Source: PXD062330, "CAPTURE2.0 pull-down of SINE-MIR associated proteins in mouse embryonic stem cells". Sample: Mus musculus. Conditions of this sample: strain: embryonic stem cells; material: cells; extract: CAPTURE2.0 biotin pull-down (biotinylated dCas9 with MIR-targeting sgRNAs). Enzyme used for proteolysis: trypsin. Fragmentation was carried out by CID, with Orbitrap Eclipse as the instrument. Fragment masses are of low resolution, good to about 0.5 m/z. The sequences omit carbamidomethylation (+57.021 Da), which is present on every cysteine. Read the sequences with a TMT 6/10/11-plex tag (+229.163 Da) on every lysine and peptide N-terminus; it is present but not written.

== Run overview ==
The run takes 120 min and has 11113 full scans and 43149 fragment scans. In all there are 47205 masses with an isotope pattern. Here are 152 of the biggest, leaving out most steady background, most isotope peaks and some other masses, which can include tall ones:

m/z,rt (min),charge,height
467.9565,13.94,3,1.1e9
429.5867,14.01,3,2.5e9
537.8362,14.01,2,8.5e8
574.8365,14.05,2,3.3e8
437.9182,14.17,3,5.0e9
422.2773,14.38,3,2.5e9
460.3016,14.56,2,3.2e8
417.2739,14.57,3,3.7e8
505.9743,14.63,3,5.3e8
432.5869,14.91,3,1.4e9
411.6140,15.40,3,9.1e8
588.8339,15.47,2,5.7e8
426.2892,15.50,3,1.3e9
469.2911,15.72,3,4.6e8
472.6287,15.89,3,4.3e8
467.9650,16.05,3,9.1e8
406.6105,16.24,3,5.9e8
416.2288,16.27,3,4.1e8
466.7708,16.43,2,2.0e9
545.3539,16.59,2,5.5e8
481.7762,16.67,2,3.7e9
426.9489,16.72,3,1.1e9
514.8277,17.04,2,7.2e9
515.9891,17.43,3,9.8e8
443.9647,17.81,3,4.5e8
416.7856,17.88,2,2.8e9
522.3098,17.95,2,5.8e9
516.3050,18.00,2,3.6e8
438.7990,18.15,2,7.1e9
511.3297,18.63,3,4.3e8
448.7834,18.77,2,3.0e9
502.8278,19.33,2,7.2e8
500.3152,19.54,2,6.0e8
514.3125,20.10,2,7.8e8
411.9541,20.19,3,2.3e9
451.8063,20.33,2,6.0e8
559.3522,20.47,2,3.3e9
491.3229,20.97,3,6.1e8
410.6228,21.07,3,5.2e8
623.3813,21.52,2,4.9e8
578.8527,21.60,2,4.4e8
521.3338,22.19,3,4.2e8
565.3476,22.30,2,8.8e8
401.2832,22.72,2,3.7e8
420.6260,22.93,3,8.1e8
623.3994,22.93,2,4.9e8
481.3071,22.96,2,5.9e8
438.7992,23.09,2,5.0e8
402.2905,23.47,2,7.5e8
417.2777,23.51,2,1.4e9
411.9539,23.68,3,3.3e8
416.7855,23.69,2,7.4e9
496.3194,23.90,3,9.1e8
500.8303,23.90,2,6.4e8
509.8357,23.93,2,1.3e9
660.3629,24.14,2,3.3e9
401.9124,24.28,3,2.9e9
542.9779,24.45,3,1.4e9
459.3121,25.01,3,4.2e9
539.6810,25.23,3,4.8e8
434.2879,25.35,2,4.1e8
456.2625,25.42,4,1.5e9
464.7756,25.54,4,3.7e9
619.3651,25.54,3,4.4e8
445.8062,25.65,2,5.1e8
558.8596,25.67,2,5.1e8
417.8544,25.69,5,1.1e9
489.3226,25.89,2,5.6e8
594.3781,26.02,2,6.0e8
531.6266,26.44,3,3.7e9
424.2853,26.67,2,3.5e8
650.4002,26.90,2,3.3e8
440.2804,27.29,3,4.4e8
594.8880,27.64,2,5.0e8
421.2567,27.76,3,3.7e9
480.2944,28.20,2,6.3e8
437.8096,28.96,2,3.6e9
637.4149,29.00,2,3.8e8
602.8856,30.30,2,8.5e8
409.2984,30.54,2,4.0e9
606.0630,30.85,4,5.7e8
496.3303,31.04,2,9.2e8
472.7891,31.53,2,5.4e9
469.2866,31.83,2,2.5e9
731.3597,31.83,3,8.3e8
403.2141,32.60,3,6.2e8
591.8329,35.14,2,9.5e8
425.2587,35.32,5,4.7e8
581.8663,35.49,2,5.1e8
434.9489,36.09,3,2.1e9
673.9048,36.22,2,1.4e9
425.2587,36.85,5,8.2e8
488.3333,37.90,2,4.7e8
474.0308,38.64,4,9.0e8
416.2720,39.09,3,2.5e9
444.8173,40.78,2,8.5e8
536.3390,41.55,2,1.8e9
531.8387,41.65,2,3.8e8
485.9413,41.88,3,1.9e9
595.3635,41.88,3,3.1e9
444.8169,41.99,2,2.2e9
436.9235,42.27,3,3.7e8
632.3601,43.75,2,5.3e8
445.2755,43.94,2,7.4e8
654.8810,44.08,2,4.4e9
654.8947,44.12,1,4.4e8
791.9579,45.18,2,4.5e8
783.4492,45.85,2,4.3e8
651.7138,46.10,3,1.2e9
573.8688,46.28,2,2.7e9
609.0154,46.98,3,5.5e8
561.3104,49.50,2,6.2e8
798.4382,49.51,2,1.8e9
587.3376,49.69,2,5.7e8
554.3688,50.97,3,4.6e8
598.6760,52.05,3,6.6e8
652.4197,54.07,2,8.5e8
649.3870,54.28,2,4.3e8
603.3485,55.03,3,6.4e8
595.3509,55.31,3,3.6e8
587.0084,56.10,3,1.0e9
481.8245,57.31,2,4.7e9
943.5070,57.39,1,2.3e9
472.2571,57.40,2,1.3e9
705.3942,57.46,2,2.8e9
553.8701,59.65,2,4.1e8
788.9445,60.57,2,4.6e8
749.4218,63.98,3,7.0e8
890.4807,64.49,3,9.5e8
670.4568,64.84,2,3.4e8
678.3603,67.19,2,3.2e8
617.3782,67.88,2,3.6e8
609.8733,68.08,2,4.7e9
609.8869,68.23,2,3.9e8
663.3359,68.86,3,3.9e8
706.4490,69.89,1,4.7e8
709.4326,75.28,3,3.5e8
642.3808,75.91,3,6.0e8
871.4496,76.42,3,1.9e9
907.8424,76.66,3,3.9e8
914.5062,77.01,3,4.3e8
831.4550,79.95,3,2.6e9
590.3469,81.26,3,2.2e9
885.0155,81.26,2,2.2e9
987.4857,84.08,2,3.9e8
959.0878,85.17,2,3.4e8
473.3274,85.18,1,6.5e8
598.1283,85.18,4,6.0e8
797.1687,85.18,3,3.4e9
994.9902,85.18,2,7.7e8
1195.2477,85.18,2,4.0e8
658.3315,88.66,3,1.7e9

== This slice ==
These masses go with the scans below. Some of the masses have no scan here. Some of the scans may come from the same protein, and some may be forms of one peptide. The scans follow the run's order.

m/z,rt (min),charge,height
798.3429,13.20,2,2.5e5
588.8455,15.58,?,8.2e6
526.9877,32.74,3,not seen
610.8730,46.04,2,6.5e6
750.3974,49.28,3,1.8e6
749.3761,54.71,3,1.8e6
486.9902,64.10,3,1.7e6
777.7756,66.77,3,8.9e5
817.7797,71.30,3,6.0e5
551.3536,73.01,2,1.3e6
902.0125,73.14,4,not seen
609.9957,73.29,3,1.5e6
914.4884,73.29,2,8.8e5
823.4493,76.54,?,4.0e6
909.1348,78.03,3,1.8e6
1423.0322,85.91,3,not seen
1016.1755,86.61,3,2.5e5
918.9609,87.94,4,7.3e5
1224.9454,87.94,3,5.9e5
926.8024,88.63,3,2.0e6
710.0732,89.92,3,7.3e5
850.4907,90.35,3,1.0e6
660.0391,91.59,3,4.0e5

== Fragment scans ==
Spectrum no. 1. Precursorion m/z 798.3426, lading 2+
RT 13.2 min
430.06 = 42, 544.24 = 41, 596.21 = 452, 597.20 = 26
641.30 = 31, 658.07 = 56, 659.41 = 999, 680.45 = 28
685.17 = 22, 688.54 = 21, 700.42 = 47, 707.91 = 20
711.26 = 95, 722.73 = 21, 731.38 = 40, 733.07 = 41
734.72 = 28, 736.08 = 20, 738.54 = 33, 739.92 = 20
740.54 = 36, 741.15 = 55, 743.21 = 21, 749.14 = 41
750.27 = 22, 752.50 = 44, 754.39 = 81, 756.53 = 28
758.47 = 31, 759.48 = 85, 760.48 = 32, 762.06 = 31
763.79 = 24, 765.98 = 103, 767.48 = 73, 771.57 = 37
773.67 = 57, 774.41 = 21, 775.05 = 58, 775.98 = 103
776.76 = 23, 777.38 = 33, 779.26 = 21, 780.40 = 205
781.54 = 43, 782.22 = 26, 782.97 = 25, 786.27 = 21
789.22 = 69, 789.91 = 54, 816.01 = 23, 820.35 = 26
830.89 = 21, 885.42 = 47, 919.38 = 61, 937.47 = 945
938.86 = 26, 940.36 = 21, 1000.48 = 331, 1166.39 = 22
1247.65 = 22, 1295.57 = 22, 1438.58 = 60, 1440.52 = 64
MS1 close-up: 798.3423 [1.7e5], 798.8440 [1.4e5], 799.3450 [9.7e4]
Marked peaks:
596.21: y_5
711.26: y_6
937.47: y_8
1166.39: y_10
1295.57: y_11
544.24: b_3
659.41: b_4
885.42: b_6
1000.48: b_7
1247.65: b_9
919.38: y_8-18
641.30: b_4-18
597.20: y_5 13C
Match: AENDPEDSCSSR
Estimated confidence: 0.99

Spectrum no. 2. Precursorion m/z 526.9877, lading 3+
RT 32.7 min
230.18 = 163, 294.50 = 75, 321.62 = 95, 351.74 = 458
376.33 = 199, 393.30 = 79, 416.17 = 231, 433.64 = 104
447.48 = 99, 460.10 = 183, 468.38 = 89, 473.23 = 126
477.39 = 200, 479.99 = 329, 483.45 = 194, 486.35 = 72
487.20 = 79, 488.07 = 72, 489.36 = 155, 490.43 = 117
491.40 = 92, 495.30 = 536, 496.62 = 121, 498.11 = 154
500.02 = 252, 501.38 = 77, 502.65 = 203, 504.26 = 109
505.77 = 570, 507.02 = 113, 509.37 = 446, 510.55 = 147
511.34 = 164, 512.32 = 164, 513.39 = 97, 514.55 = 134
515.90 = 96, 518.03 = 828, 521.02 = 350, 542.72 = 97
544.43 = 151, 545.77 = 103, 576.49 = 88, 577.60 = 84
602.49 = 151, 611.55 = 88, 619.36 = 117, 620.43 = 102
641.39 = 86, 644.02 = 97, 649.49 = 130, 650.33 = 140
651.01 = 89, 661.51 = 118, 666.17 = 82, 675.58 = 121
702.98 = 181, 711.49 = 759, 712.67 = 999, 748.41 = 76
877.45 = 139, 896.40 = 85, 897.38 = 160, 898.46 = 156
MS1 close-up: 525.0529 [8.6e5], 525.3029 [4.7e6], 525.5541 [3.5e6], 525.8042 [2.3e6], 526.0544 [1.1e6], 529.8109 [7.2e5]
Marked peaks:
376.33: y_1
489.36: y_2
748.41: y_4
877.45: y_5
294.50: b_1^2
351.74: b_2^2
479.99: b_4^2
545.77: b_5^2
602.49: b_6^2 or y_3-18
521.02: precursor-18^3
Match: KDEQMLK
Estimated confidence: 0.99

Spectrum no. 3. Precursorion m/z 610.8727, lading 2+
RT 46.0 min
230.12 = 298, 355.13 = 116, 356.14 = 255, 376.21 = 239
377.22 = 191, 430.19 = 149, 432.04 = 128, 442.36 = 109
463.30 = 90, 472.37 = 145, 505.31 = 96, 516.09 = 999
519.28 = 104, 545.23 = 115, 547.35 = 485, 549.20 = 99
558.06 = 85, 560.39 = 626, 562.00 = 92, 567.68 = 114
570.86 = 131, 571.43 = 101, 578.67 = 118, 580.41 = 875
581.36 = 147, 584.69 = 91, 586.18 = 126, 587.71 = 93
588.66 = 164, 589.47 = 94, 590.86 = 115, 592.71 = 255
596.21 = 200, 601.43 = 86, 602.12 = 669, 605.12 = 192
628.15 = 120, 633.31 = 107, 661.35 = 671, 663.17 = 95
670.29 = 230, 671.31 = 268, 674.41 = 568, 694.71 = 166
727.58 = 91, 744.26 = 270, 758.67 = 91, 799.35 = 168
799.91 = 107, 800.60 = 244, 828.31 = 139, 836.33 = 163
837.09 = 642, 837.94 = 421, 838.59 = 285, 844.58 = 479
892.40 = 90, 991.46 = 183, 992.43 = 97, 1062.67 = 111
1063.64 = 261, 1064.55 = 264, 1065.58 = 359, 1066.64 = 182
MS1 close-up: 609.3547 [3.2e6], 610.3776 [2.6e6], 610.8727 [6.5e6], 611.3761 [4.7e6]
Marked peaks:
376.21: y_1
463.30: y_2
560.39: y_3
674.41: y_4
844.58: y_6
377.22: b_1
547.35: b_3
661.35: b_4
519.28: a_3
602.12: precursor-18^2
Match: FGLNPSK
Estimated confidence: 0.95

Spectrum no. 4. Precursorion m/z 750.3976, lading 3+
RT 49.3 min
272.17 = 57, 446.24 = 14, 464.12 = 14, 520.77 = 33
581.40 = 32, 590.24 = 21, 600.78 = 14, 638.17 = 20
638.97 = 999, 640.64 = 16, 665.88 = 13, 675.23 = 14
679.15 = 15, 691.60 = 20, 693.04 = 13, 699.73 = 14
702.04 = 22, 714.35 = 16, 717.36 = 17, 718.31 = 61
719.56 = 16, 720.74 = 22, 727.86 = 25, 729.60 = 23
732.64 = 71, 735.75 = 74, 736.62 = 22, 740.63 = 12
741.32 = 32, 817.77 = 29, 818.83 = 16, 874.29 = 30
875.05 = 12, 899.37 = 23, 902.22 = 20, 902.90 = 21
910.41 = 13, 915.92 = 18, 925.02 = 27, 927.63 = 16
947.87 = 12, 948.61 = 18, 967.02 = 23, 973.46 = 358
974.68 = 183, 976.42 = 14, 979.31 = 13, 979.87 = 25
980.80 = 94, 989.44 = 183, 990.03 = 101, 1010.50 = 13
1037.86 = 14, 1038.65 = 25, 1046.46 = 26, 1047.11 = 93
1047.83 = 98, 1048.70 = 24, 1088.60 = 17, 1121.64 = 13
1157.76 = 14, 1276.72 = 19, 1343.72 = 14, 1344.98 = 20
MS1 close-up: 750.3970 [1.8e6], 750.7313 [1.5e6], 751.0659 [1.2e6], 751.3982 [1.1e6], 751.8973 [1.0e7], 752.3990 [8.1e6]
Marked peaks:
272.17: y_2
973.46: y_8
967.02: y_14^2
581.40: b_6^2
638.97: b_7^2
925.02: b_12^2
989.44: b_13^2
980.80: b_13-18^2
Match: SETQKEDPFNLTEPR
Estimated confidence: 0.99

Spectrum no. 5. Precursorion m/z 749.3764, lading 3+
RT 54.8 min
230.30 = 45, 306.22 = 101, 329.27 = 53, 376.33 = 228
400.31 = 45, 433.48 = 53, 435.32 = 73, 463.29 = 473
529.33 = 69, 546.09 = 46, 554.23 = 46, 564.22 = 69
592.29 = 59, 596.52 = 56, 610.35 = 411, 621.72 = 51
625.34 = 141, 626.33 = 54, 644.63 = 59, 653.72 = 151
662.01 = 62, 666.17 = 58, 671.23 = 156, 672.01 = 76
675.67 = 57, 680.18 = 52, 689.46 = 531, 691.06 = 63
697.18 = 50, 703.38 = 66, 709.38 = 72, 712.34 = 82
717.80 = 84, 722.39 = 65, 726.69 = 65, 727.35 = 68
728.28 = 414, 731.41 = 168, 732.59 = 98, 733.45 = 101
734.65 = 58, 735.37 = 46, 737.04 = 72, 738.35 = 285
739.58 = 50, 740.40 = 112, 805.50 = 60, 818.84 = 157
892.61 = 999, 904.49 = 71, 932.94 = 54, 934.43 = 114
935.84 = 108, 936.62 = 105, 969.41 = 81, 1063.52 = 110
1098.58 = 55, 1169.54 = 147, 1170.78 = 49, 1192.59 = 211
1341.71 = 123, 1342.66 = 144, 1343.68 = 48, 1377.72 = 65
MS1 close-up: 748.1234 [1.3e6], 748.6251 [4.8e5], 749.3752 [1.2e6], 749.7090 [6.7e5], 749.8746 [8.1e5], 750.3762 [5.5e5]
Marked peaks:
376.33: y_1
463.29: y_2
610.35: y_3
738.35: y_4
435.32: y_5^2
625.34: b_4
712.34: b_5
596.52: b_9^2
653.72: b_10^2
1377.72: b_11
689.46: b_11^2
818.84: b_13^2
892.61: b_14^2
592.29: y_3-18
935.84: b_15^2 or y_15-18^2
626.33: b_4 13C
Match: QGPISSNYDDAMQFSK
Estimated confidence: 0.99

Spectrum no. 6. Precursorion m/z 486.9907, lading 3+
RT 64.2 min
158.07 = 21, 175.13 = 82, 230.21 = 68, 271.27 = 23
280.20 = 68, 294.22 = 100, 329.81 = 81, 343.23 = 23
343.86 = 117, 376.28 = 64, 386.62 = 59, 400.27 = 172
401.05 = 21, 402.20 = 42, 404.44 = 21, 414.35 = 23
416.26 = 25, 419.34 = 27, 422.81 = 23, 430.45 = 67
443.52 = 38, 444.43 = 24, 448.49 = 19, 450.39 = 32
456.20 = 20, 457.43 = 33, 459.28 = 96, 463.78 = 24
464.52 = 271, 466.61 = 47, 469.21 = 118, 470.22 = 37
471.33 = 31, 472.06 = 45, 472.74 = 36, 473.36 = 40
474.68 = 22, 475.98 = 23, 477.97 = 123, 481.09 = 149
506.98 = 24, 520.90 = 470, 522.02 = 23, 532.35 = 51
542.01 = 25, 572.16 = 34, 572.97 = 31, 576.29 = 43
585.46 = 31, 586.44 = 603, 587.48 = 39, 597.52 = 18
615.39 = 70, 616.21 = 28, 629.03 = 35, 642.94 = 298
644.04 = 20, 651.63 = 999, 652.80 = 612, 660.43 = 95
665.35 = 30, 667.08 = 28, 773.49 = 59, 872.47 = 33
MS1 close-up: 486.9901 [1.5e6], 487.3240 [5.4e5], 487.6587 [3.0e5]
Marked peaks:
175.13: y_1
419.34: y_3
532.35: y_4
660.43: y_5
773.49: y_6
872.47: y_7
294.22: b_1^2
343.86: b_2^2
400.27: b_3^2
464.52: b_4^2
520.90: b_5^2
586.44: b_6^2
642.94: b_7^2
481.09: precursor-18^3
Match: KVLQLMLR
Estimated confidence: 0.99

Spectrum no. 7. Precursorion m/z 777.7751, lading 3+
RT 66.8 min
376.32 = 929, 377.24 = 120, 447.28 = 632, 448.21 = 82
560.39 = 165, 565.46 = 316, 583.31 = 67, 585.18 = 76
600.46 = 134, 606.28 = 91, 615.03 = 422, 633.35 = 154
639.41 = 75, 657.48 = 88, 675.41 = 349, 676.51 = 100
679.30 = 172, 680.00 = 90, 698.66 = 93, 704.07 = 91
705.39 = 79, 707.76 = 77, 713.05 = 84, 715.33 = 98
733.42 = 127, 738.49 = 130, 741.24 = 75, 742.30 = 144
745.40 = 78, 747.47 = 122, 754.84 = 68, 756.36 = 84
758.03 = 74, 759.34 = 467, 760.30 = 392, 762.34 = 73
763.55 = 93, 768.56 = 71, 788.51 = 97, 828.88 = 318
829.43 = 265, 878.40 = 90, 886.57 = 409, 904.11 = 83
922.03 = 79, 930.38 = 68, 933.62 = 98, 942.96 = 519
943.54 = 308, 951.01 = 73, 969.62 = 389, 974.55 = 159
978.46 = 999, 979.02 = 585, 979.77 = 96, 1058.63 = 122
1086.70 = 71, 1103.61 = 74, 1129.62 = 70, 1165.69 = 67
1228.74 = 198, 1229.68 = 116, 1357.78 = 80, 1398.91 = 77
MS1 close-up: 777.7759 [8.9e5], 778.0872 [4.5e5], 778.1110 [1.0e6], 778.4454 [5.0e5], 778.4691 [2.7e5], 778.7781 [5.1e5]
Marked peaks:
376.32: y_1
447.28: y_2
560.39: y_3
675.41: y_4
788.51: y_5
974.55: y_7
1103.61: y_8
600.46: b_4
1058.63: b_8
1129.62: b_9
565.46: b_9^2
1228.74: b_10
615.03: b_10^2
1357.78: b_11
679.30: b_11^2
707.76: b_12^2
828.88: b_14^2
886.57: b_15^2
942.96: b_16^2
978.46: b_17^2
657.48: y_4-18
763.55: b_13-18^2
969.62: b_17-18^2
377.24: y_1 13C
448.21: y_2 13C
676.51: y_4 13C
1229.68: b_10 13C
Match: VSALTQTQAVEGEIDLAK
Estimated confidence: 0.99

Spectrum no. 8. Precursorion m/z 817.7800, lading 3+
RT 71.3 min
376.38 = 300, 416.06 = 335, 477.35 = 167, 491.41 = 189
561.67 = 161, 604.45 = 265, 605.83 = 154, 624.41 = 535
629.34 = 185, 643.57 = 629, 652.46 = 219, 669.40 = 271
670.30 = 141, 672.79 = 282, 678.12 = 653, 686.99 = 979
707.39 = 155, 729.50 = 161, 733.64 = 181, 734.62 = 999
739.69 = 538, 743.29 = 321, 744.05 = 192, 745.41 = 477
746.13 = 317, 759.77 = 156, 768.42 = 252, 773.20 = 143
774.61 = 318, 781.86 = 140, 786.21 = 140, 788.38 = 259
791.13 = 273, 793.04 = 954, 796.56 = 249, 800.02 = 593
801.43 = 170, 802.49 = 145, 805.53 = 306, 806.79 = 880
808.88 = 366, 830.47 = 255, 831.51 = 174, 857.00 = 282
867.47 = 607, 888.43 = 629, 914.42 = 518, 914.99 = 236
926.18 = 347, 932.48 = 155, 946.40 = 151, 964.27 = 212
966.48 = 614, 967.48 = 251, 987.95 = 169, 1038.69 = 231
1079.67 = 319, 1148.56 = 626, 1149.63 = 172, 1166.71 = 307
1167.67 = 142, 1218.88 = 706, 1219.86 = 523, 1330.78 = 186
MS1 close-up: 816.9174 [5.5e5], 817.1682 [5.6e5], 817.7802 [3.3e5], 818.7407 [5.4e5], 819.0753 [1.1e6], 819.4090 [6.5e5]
Marked peaks:
376.38: y_1
477.35: y_2
624.41: y_3
867.47: y_5
966.48: y_6
1079.67: y_7
1166.71: y_8
652.46: y_9^2
946.40: y_15^2
932.48: b_7
1148.56: b_9
643.57: b_10^2
686.99: b_11^2
743.29: b_12^2
793.04: b_13^2
857.00: b_14^2
914.42: b_15^2
987.95: b_16^2
1038.69: b_17^2
967.48: y_6 13C
1167.67: y_8 13C
Match: FAIGSQVSEHSIVQDFTK
Estimated confidence: 0.99

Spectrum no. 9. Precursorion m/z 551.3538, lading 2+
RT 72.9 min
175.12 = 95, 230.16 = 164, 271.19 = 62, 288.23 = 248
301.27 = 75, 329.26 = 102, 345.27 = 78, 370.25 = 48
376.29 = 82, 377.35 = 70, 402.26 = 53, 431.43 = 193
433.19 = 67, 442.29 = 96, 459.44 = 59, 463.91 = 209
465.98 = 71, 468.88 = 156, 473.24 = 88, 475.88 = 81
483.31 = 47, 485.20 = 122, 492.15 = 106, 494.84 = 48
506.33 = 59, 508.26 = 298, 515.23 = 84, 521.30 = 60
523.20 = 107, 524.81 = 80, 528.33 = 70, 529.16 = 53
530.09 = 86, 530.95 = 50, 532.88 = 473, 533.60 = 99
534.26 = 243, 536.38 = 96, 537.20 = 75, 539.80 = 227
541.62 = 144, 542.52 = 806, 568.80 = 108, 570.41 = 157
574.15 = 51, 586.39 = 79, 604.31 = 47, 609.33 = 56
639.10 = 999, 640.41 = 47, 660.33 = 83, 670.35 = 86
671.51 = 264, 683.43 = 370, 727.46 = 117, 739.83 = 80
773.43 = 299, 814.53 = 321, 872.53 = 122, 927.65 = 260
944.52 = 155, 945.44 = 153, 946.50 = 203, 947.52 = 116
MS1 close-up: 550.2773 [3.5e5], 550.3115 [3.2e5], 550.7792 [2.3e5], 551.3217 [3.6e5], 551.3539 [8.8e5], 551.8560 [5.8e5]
Compared with scan 6, the neutral mass is about 357.26 Da lighter. Shared peaks include scan 6's y_1, y_5 and y_6.
Marked peaks:
175.12: y_1
288.23: y_2
660.33: y_5
773.43: y_6
329.26: b_1
442.29: b_2
570.41: b_3
683.43: b_4
814.53: b_5
927.65: b_6
271.19: y_2-17
402.26: y_3-17
301.27: a_1
542.52: precursor-18^2
Match: VLQLMLR
Estimated confidence: 0.98

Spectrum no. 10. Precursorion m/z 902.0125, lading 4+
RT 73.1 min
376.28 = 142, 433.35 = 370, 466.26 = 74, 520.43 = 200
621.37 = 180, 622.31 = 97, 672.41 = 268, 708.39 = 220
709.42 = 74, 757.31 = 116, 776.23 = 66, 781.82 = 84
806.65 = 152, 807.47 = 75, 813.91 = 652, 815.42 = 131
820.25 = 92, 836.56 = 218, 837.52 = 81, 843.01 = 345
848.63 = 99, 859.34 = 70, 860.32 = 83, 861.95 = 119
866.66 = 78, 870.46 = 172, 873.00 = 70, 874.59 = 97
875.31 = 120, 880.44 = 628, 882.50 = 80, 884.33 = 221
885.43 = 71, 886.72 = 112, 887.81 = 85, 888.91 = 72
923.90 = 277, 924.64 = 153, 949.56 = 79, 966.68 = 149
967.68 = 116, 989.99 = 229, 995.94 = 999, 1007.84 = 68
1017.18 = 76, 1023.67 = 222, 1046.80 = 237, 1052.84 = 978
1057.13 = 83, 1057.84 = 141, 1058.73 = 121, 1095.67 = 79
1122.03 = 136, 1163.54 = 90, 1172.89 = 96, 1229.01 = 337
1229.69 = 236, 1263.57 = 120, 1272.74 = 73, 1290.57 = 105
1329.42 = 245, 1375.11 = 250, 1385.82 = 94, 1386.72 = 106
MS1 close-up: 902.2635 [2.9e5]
Marked peaks:
376.28: y_1
433.35: y_2
520.43: y_3
621.37: y_4
708.39: y_5
836.56: y_6
949.56: y_7
1229.69: b_9
806.65: b_13^2
1007.84: b_17^2
1057.13: b_18^2
1229.01: b_21^2
622.31: y_4 13C
709.42: y_5 13C
837.52: y_6 13C
Match: SLSGKPGGSLGIVSNNSVETISLLQSTSGK
Estimated confidence: 0.99

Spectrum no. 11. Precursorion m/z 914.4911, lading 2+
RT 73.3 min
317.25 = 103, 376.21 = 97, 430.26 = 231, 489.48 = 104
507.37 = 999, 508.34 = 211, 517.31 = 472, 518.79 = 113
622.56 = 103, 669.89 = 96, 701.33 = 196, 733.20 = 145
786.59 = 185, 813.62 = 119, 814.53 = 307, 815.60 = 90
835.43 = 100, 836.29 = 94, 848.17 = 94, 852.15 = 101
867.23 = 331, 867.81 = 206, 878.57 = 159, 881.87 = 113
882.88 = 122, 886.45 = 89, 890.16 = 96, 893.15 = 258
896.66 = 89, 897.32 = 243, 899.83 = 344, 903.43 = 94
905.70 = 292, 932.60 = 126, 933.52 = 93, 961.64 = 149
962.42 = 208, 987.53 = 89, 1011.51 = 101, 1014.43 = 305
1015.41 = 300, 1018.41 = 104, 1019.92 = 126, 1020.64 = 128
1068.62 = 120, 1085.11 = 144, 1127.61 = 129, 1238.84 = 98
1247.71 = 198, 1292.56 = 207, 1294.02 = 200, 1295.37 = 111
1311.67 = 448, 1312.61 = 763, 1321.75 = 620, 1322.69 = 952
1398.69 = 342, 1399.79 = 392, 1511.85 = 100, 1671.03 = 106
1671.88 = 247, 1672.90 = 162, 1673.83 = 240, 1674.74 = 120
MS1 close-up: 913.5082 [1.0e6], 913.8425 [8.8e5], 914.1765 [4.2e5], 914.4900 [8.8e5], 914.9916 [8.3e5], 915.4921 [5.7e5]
Marked peaks:
376.21: y_1
507.37: y_2
867.23: y_6
1014.43: y_7
1127.61: y_8
1311.67: y_10
1398.69: y_11
1511.85: y_12
317.25: b_1
430.26: b_2
517.31: b_3
701.33: b_5
814.53: b_6
961.64: b_7
1321.75: b_11
905.70: precursor-18^2
508.34: y_2 13C
815.60: b_6 13C
Match: SISPSIFGGMDMK
Estimated confidence: 0.99

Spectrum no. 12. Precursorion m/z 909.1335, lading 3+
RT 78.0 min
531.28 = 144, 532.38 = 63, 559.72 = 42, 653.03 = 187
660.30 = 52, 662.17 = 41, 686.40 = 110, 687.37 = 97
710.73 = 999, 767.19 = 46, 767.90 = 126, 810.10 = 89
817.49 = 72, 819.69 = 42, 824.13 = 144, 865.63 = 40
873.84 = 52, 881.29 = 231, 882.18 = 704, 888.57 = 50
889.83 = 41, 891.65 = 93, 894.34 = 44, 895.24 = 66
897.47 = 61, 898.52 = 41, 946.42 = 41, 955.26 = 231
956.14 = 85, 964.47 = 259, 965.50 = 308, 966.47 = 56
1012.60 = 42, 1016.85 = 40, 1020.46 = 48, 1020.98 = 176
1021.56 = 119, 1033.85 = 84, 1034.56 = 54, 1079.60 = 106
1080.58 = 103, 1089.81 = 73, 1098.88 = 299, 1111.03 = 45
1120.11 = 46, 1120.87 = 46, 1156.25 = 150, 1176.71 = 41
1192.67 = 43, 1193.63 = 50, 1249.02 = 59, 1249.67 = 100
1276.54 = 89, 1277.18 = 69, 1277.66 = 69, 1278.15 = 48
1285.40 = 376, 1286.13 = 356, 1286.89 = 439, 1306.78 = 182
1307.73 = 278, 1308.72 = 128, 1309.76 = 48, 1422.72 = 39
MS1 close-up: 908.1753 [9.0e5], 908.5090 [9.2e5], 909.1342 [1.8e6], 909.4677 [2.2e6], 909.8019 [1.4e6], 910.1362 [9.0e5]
Marked peaks:
686.40: y_6
817.49: y_7
964.47: y_8
1079.60: y_9
1192.67: y_10
1306.78: y_11
1033.85: y_16^2
531.28: b_2
660.30: b_3
653.03: b_7^2
824.13: b_10^2
881.29: b_11^2
955.26: b_12^2
1020.98: b_13^2
1276.54: b_18^2
532.38: b_2 13C
Match: WDETKGEDNIDFMPTILSR
Estimated confidence: 0.99

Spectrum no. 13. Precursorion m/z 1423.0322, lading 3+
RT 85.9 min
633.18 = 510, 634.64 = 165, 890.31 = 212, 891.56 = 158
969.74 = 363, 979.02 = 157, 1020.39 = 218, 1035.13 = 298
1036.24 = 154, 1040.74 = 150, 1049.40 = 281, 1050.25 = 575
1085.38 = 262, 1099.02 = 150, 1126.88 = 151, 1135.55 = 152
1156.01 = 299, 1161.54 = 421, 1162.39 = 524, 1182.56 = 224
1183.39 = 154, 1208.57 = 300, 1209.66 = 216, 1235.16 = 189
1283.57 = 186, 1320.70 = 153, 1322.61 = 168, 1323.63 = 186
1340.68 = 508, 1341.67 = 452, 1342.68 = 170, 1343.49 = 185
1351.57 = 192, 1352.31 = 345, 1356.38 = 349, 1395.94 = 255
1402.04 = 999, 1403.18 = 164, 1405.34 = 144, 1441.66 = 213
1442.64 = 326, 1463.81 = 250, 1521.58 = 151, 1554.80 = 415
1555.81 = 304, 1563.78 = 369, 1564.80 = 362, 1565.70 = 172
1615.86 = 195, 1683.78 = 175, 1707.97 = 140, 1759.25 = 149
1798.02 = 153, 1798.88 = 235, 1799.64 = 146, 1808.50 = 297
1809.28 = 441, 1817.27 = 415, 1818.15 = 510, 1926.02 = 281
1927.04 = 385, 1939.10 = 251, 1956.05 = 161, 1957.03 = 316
Marked peaks: none
Match: none found

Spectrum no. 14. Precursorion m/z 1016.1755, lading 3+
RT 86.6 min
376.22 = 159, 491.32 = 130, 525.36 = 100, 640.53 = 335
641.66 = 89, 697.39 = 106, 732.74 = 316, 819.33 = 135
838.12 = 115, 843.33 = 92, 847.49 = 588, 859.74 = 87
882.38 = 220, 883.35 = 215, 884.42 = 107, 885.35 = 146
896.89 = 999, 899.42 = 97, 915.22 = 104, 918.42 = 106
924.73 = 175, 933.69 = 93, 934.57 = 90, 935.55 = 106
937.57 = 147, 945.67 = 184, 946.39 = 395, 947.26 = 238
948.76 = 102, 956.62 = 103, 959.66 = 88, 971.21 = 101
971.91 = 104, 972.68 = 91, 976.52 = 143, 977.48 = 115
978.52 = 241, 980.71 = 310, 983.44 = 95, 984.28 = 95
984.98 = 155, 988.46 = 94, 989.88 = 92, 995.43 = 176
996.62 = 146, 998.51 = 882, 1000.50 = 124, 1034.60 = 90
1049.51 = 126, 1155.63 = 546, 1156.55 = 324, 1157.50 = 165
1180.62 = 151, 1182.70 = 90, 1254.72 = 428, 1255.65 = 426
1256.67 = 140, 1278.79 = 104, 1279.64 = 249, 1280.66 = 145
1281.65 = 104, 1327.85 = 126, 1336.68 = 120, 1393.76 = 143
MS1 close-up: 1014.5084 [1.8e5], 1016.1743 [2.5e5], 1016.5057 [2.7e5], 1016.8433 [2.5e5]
Marked peaks:
376.22: y_1
882.38: y_5
995.43: y_6
1155.63: y_7
1254.72: y_8
933.69: y_15^2
1034.60: y_17^2
978.52: b_7
1049.51: b_8
1180.62: b_9
1279.64: b_10
640.53: b_10^2
732.74: b_12^2
896.89: b_16^2
946.39: b_17^2
1336.68: y_9-17
1393.76: y_10-17
838.12: b_15-18^2
491.32: y_2 or b_2
1156.55: y_7 13C
1255.65: y_8 13C
1280.66: b_10 13C
Match: NFIMEGGAMVLADGGVVCIDEFDK via the M+1 peak
Estimated confidence: 0.85
Close rivals: another sequence or form (0.15)

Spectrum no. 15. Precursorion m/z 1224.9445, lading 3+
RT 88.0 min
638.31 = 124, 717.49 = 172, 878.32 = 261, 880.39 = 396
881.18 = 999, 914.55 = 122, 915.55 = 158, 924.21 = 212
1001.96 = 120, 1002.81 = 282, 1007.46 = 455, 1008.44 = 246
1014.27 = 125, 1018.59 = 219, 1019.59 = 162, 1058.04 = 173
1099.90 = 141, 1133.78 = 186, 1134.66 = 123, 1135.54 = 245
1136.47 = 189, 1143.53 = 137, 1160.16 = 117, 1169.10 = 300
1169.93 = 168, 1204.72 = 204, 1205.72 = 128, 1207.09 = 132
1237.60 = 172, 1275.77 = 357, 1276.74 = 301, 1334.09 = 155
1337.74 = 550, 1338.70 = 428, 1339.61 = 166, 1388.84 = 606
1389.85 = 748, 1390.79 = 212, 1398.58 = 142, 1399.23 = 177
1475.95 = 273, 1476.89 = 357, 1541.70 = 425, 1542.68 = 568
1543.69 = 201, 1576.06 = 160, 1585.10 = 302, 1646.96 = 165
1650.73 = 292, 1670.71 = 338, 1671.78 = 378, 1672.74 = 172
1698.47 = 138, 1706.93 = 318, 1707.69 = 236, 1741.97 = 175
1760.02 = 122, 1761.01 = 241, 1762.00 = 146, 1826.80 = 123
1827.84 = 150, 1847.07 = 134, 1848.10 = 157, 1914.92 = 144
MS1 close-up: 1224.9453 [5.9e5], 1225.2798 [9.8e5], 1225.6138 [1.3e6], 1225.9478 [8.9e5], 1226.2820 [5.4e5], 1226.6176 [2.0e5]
Marked peaks:
878.32: y_7
1007.46: y_8
1135.54: y_9
1337.74: y_11
1541.70: y_13
1670.71: y_14
1826.80: y_16
1014.27: y_18^2
1099.90: y_20^2
717.49: b_4
1018.59: b_7
1133.78: b_8
1204.72: b_9
1275.77: b_10
1388.84: b_11
1475.95: b_12
1646.96: b_14
1760.02: b_15
1847.07: b_16
924.21: b_16^2
1001.96: b_18^2
1169.10: b_21^2
1334.09: b_24^2
1398.58: b_25^2
1741.97: b_15-18
1008.44: y_8 13C
1019.59: b_7 13C
1134.66: b_8 13C
1136.47: y_9 13C
1205.72: b_9 13C
1276.74: b_10 13C
1338.70: y_11 13C
1671.78: y_14 13C
1827.84: y_16 13C
1848.10: b_16 13C
Match: LFQVSTLDAALSGNLSGVEGFTTQEDQEMLSR
Estimated confidence: 0.99

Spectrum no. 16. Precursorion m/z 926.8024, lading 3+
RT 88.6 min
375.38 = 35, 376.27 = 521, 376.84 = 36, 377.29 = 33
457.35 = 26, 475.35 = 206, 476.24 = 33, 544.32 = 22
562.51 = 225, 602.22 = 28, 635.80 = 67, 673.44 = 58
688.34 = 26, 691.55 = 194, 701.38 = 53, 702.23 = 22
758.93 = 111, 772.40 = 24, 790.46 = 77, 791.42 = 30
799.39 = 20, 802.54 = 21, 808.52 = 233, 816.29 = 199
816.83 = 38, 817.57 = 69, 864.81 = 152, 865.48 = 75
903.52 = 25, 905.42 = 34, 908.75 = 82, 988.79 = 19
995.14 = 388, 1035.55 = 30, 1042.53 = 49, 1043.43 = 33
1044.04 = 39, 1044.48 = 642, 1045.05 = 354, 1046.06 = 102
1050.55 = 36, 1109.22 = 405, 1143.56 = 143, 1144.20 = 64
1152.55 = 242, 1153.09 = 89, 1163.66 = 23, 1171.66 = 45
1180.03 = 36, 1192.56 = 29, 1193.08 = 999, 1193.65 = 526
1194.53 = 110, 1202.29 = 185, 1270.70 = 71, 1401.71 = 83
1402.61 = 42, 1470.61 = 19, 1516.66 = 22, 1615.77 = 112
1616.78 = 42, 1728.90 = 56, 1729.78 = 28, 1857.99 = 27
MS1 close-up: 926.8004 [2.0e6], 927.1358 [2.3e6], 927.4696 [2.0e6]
Marked peaks:
376.27: y_1
475.35: y_2
562.51: y_3
691.55: y_4
790.46: y_5
1050.55: y_7
1163.66: y_8
688.34: b_4
816.29: b_5
1042.53: b_7
1171.66: b_8
1270.70: b_9
1401.71: b_10
701.38: b_10^2
1516.66: b_11
758.93: b_11^2
1615.77: b_12
808.52: b_12^2
1728.90: b_13
864.81: b_13^2
1857.99: b_14
995.14: b_15^2
1044.48: b_16^2
1109.22: b_17^2
1152.55: b_18^2
544.32: y_3-18
673.44: y_4-18
772.40: y_5-18
903.52: y_6-18
1035.55: b_16-18^2
1193.08: b_19-18^2
1143.56: a_8 or b_18-18^2
1202.29: b_19^2 or y_19-18^2
476.24: y_2 13C
791.42: y_5 13C
1043.43: b_7 13C
1402.61: b_10 13C
1616.78: b_12 13C
1729.78: b_13 13C
Match: QQDSQPEEVMDVLEMVESVK
Estimated confidence: 0.99

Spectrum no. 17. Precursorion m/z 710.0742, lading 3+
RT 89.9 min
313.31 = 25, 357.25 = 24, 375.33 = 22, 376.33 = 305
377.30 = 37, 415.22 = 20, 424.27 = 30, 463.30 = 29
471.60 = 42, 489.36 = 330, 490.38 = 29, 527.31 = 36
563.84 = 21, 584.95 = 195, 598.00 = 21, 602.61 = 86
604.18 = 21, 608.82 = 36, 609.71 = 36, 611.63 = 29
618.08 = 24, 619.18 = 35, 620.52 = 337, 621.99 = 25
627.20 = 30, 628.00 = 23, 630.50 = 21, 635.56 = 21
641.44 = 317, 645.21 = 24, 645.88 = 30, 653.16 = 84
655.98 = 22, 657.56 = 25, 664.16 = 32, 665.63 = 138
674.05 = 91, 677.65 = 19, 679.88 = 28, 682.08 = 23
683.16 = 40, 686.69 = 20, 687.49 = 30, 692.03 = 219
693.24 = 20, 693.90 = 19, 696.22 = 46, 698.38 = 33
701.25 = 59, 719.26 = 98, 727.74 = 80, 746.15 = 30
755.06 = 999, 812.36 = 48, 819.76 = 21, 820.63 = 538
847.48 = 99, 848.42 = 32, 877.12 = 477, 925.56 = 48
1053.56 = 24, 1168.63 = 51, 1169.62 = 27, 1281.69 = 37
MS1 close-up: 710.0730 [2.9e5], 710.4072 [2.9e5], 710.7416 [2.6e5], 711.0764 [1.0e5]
Marked peaks:
376.33: y_1
489.36: y_2
620.52: y_3
847.48: y_5
424.27: y_5^2
602.61: y_8^2
812.36: b_6
925.56: b_7
463.30: b_7^2
1053.56: b_8
527.31: b_8^2
1168.63: b_9
584.95: b_9^2
1281.69: b_10
641.44: b_10^2
755.06: b_12^2
820.63: b_13^2
877.12: b_14^2
377.30: y_1 13C
490.38: y_2 13C
848.42: y_5 13C
1169.62: b_9 13C
Match: PAGDELLQDIQVMLK
Estimated confidence: 0.99

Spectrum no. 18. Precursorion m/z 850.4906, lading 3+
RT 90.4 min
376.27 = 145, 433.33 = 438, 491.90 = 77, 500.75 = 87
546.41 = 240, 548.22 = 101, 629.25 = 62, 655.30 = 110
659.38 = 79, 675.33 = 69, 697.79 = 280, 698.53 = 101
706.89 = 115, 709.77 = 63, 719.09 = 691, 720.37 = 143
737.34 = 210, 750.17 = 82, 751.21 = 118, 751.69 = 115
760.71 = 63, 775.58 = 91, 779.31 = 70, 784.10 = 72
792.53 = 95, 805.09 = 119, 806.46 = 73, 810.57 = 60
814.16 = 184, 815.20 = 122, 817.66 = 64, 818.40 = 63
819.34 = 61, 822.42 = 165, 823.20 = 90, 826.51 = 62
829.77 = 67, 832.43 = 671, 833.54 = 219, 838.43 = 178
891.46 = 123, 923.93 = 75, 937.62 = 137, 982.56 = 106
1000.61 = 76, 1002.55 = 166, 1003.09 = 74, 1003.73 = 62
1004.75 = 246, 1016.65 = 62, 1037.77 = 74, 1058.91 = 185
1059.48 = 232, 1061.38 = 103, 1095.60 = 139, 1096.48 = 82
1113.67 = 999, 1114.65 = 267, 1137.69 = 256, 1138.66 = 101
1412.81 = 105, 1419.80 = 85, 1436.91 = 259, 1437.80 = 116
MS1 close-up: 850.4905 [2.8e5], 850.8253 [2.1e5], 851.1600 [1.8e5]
Marked peaks:
376.27: y_1
433.33: y_2
546.41: y_3
659.38: y_4
806.46: y_5
1137.69: y_8
1436.91: y_11
719.09: y_11^2
775.58: y_12^2
1000.61: b_7
1113.67: b_8
1412.81: b_11
706.89: b_11^2
1002.55: b_16^2
1059.48: b_17^2
1419.80: y_11-17
982.56: b_7-18
1095.60: b_8-18
1096.48: b_8-18 13C
1114.65: b_8 13C
1138.66: y_8 13C
1437.80: y_11 13C
Match: QLLAEESLPTTPFSFILGK
Estimated confidence: 0.99

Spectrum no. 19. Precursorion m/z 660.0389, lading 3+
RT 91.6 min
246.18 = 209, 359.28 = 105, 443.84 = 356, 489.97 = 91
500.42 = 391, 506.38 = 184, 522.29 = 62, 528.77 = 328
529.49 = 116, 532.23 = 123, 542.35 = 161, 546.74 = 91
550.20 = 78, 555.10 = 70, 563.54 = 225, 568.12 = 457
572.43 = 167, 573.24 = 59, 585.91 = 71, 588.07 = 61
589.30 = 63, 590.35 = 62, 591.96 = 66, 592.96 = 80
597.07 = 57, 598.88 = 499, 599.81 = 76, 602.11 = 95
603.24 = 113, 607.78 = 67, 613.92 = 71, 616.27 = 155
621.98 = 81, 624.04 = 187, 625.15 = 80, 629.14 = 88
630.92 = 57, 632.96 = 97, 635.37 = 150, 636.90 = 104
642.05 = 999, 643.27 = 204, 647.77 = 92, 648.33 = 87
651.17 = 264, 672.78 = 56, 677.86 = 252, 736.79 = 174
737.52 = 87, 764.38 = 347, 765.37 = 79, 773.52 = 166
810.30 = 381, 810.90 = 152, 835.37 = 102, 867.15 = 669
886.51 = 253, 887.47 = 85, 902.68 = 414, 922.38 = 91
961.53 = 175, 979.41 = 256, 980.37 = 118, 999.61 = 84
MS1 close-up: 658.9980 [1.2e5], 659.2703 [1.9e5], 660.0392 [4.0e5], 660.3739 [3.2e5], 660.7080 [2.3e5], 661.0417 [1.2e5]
Marked peaks:
246.18: y_2
359.28: y_3
506.38: y_4
635.37: y_5
764.38: y_6
835.37: y_7
922.38: y_8
979.41: y_9
546.74: y_10^2
603.24: y_11^2
773.52: b_5
886.51: b_6
443.84: b_6^2
999.61: b_7
500.42: b_7^2
528.77: b_8^2
572.43: b_9^2
607.78: b_10^2
810.30: b_13^2
867.15: b_14^2
902.68: b_15^2
563.54: b_9-18^2
598.88: b_10-18^2
765.37: y_6 13C
887.47: b_6 13C
980.37: y_9 13C
Match: LLTSEILGSAEEFLAR
Estimated confidence: 0.99

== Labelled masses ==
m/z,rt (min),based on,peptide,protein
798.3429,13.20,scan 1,AENDPEDSCSSR,Cep192
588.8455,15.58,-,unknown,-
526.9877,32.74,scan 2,KDEQMLK,Kpna2
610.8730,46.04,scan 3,FGLNPSK,Mcm5
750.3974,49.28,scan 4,SETQKEDPFNLTEPR,Znf281
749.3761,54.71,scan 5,QGPISSNYDDAMQFSK,Znf281
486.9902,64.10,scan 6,KVLQLMLR,Mcm5
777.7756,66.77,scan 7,VSALTQTQAVEGEIDLAK,Mcm5
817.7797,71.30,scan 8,FAIGSQVSEHSIVQDFTK,Mcm5
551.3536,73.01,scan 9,VLQLMLR,Mcm5
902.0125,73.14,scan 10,SLSGKPGGSLGIVSNNSVETISLLQSTSGK,Znf281
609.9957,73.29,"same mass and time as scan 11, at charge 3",SISPSIFGGMDMK,Mcm5
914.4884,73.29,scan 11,SISPSIFGGMDMK,Mcm5
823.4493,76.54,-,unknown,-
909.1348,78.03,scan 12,WDETKGEDNIDFMPTILSR,Mcm5
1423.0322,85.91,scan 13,unknown,-
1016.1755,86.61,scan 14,NFIMEGGAMVLADGGVVCIDEFDK via the M+1 peak,Mcm5
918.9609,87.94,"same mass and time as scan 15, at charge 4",LFQVSTLDAALSGNLSGVEGFTTQEDQEMLSR,Mcm5
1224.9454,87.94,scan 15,LFQVSTLDAALSGNLSGVEGFTTQEDQEMLSR,Mcm5
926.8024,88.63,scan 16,QQDSQPEEVMDVLEMVESVK,Pnn
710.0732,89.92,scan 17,PAGDELLQDIQVMLK,Mcm5
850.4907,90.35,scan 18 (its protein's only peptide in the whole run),QLLAEESLPTTPFSFILGK,Wdr75 (rests on one peptide)
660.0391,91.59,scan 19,LLTSEILGSAEEFLAR,Cep192

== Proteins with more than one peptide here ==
- Scans 1 and 19: 2 peptides of Centrosomal protein 192 (Cep192, E9Q4Y4). These scans cover residues 1578-1593 and 2370-2381 of its 2514 residues.
- Scans 3, 6, 7, 8, 9, 11, 12, 14, 15 and 17: 10 peptides of DNA replication licensing factor MCM5 (Mcm5, P49718). These scans cover residues 115-129, 274-280, 338-350, 426-449, 495-513, 541-558, 643-674, 683-700 and 710-717 of its 734 residues.
- Scans 4, 5 and 10: 3 peptides of Zinc finger protein 281 (Znf281, Q99LI5). These scans cover residues 491-536 and 615-629 of its 893 residues.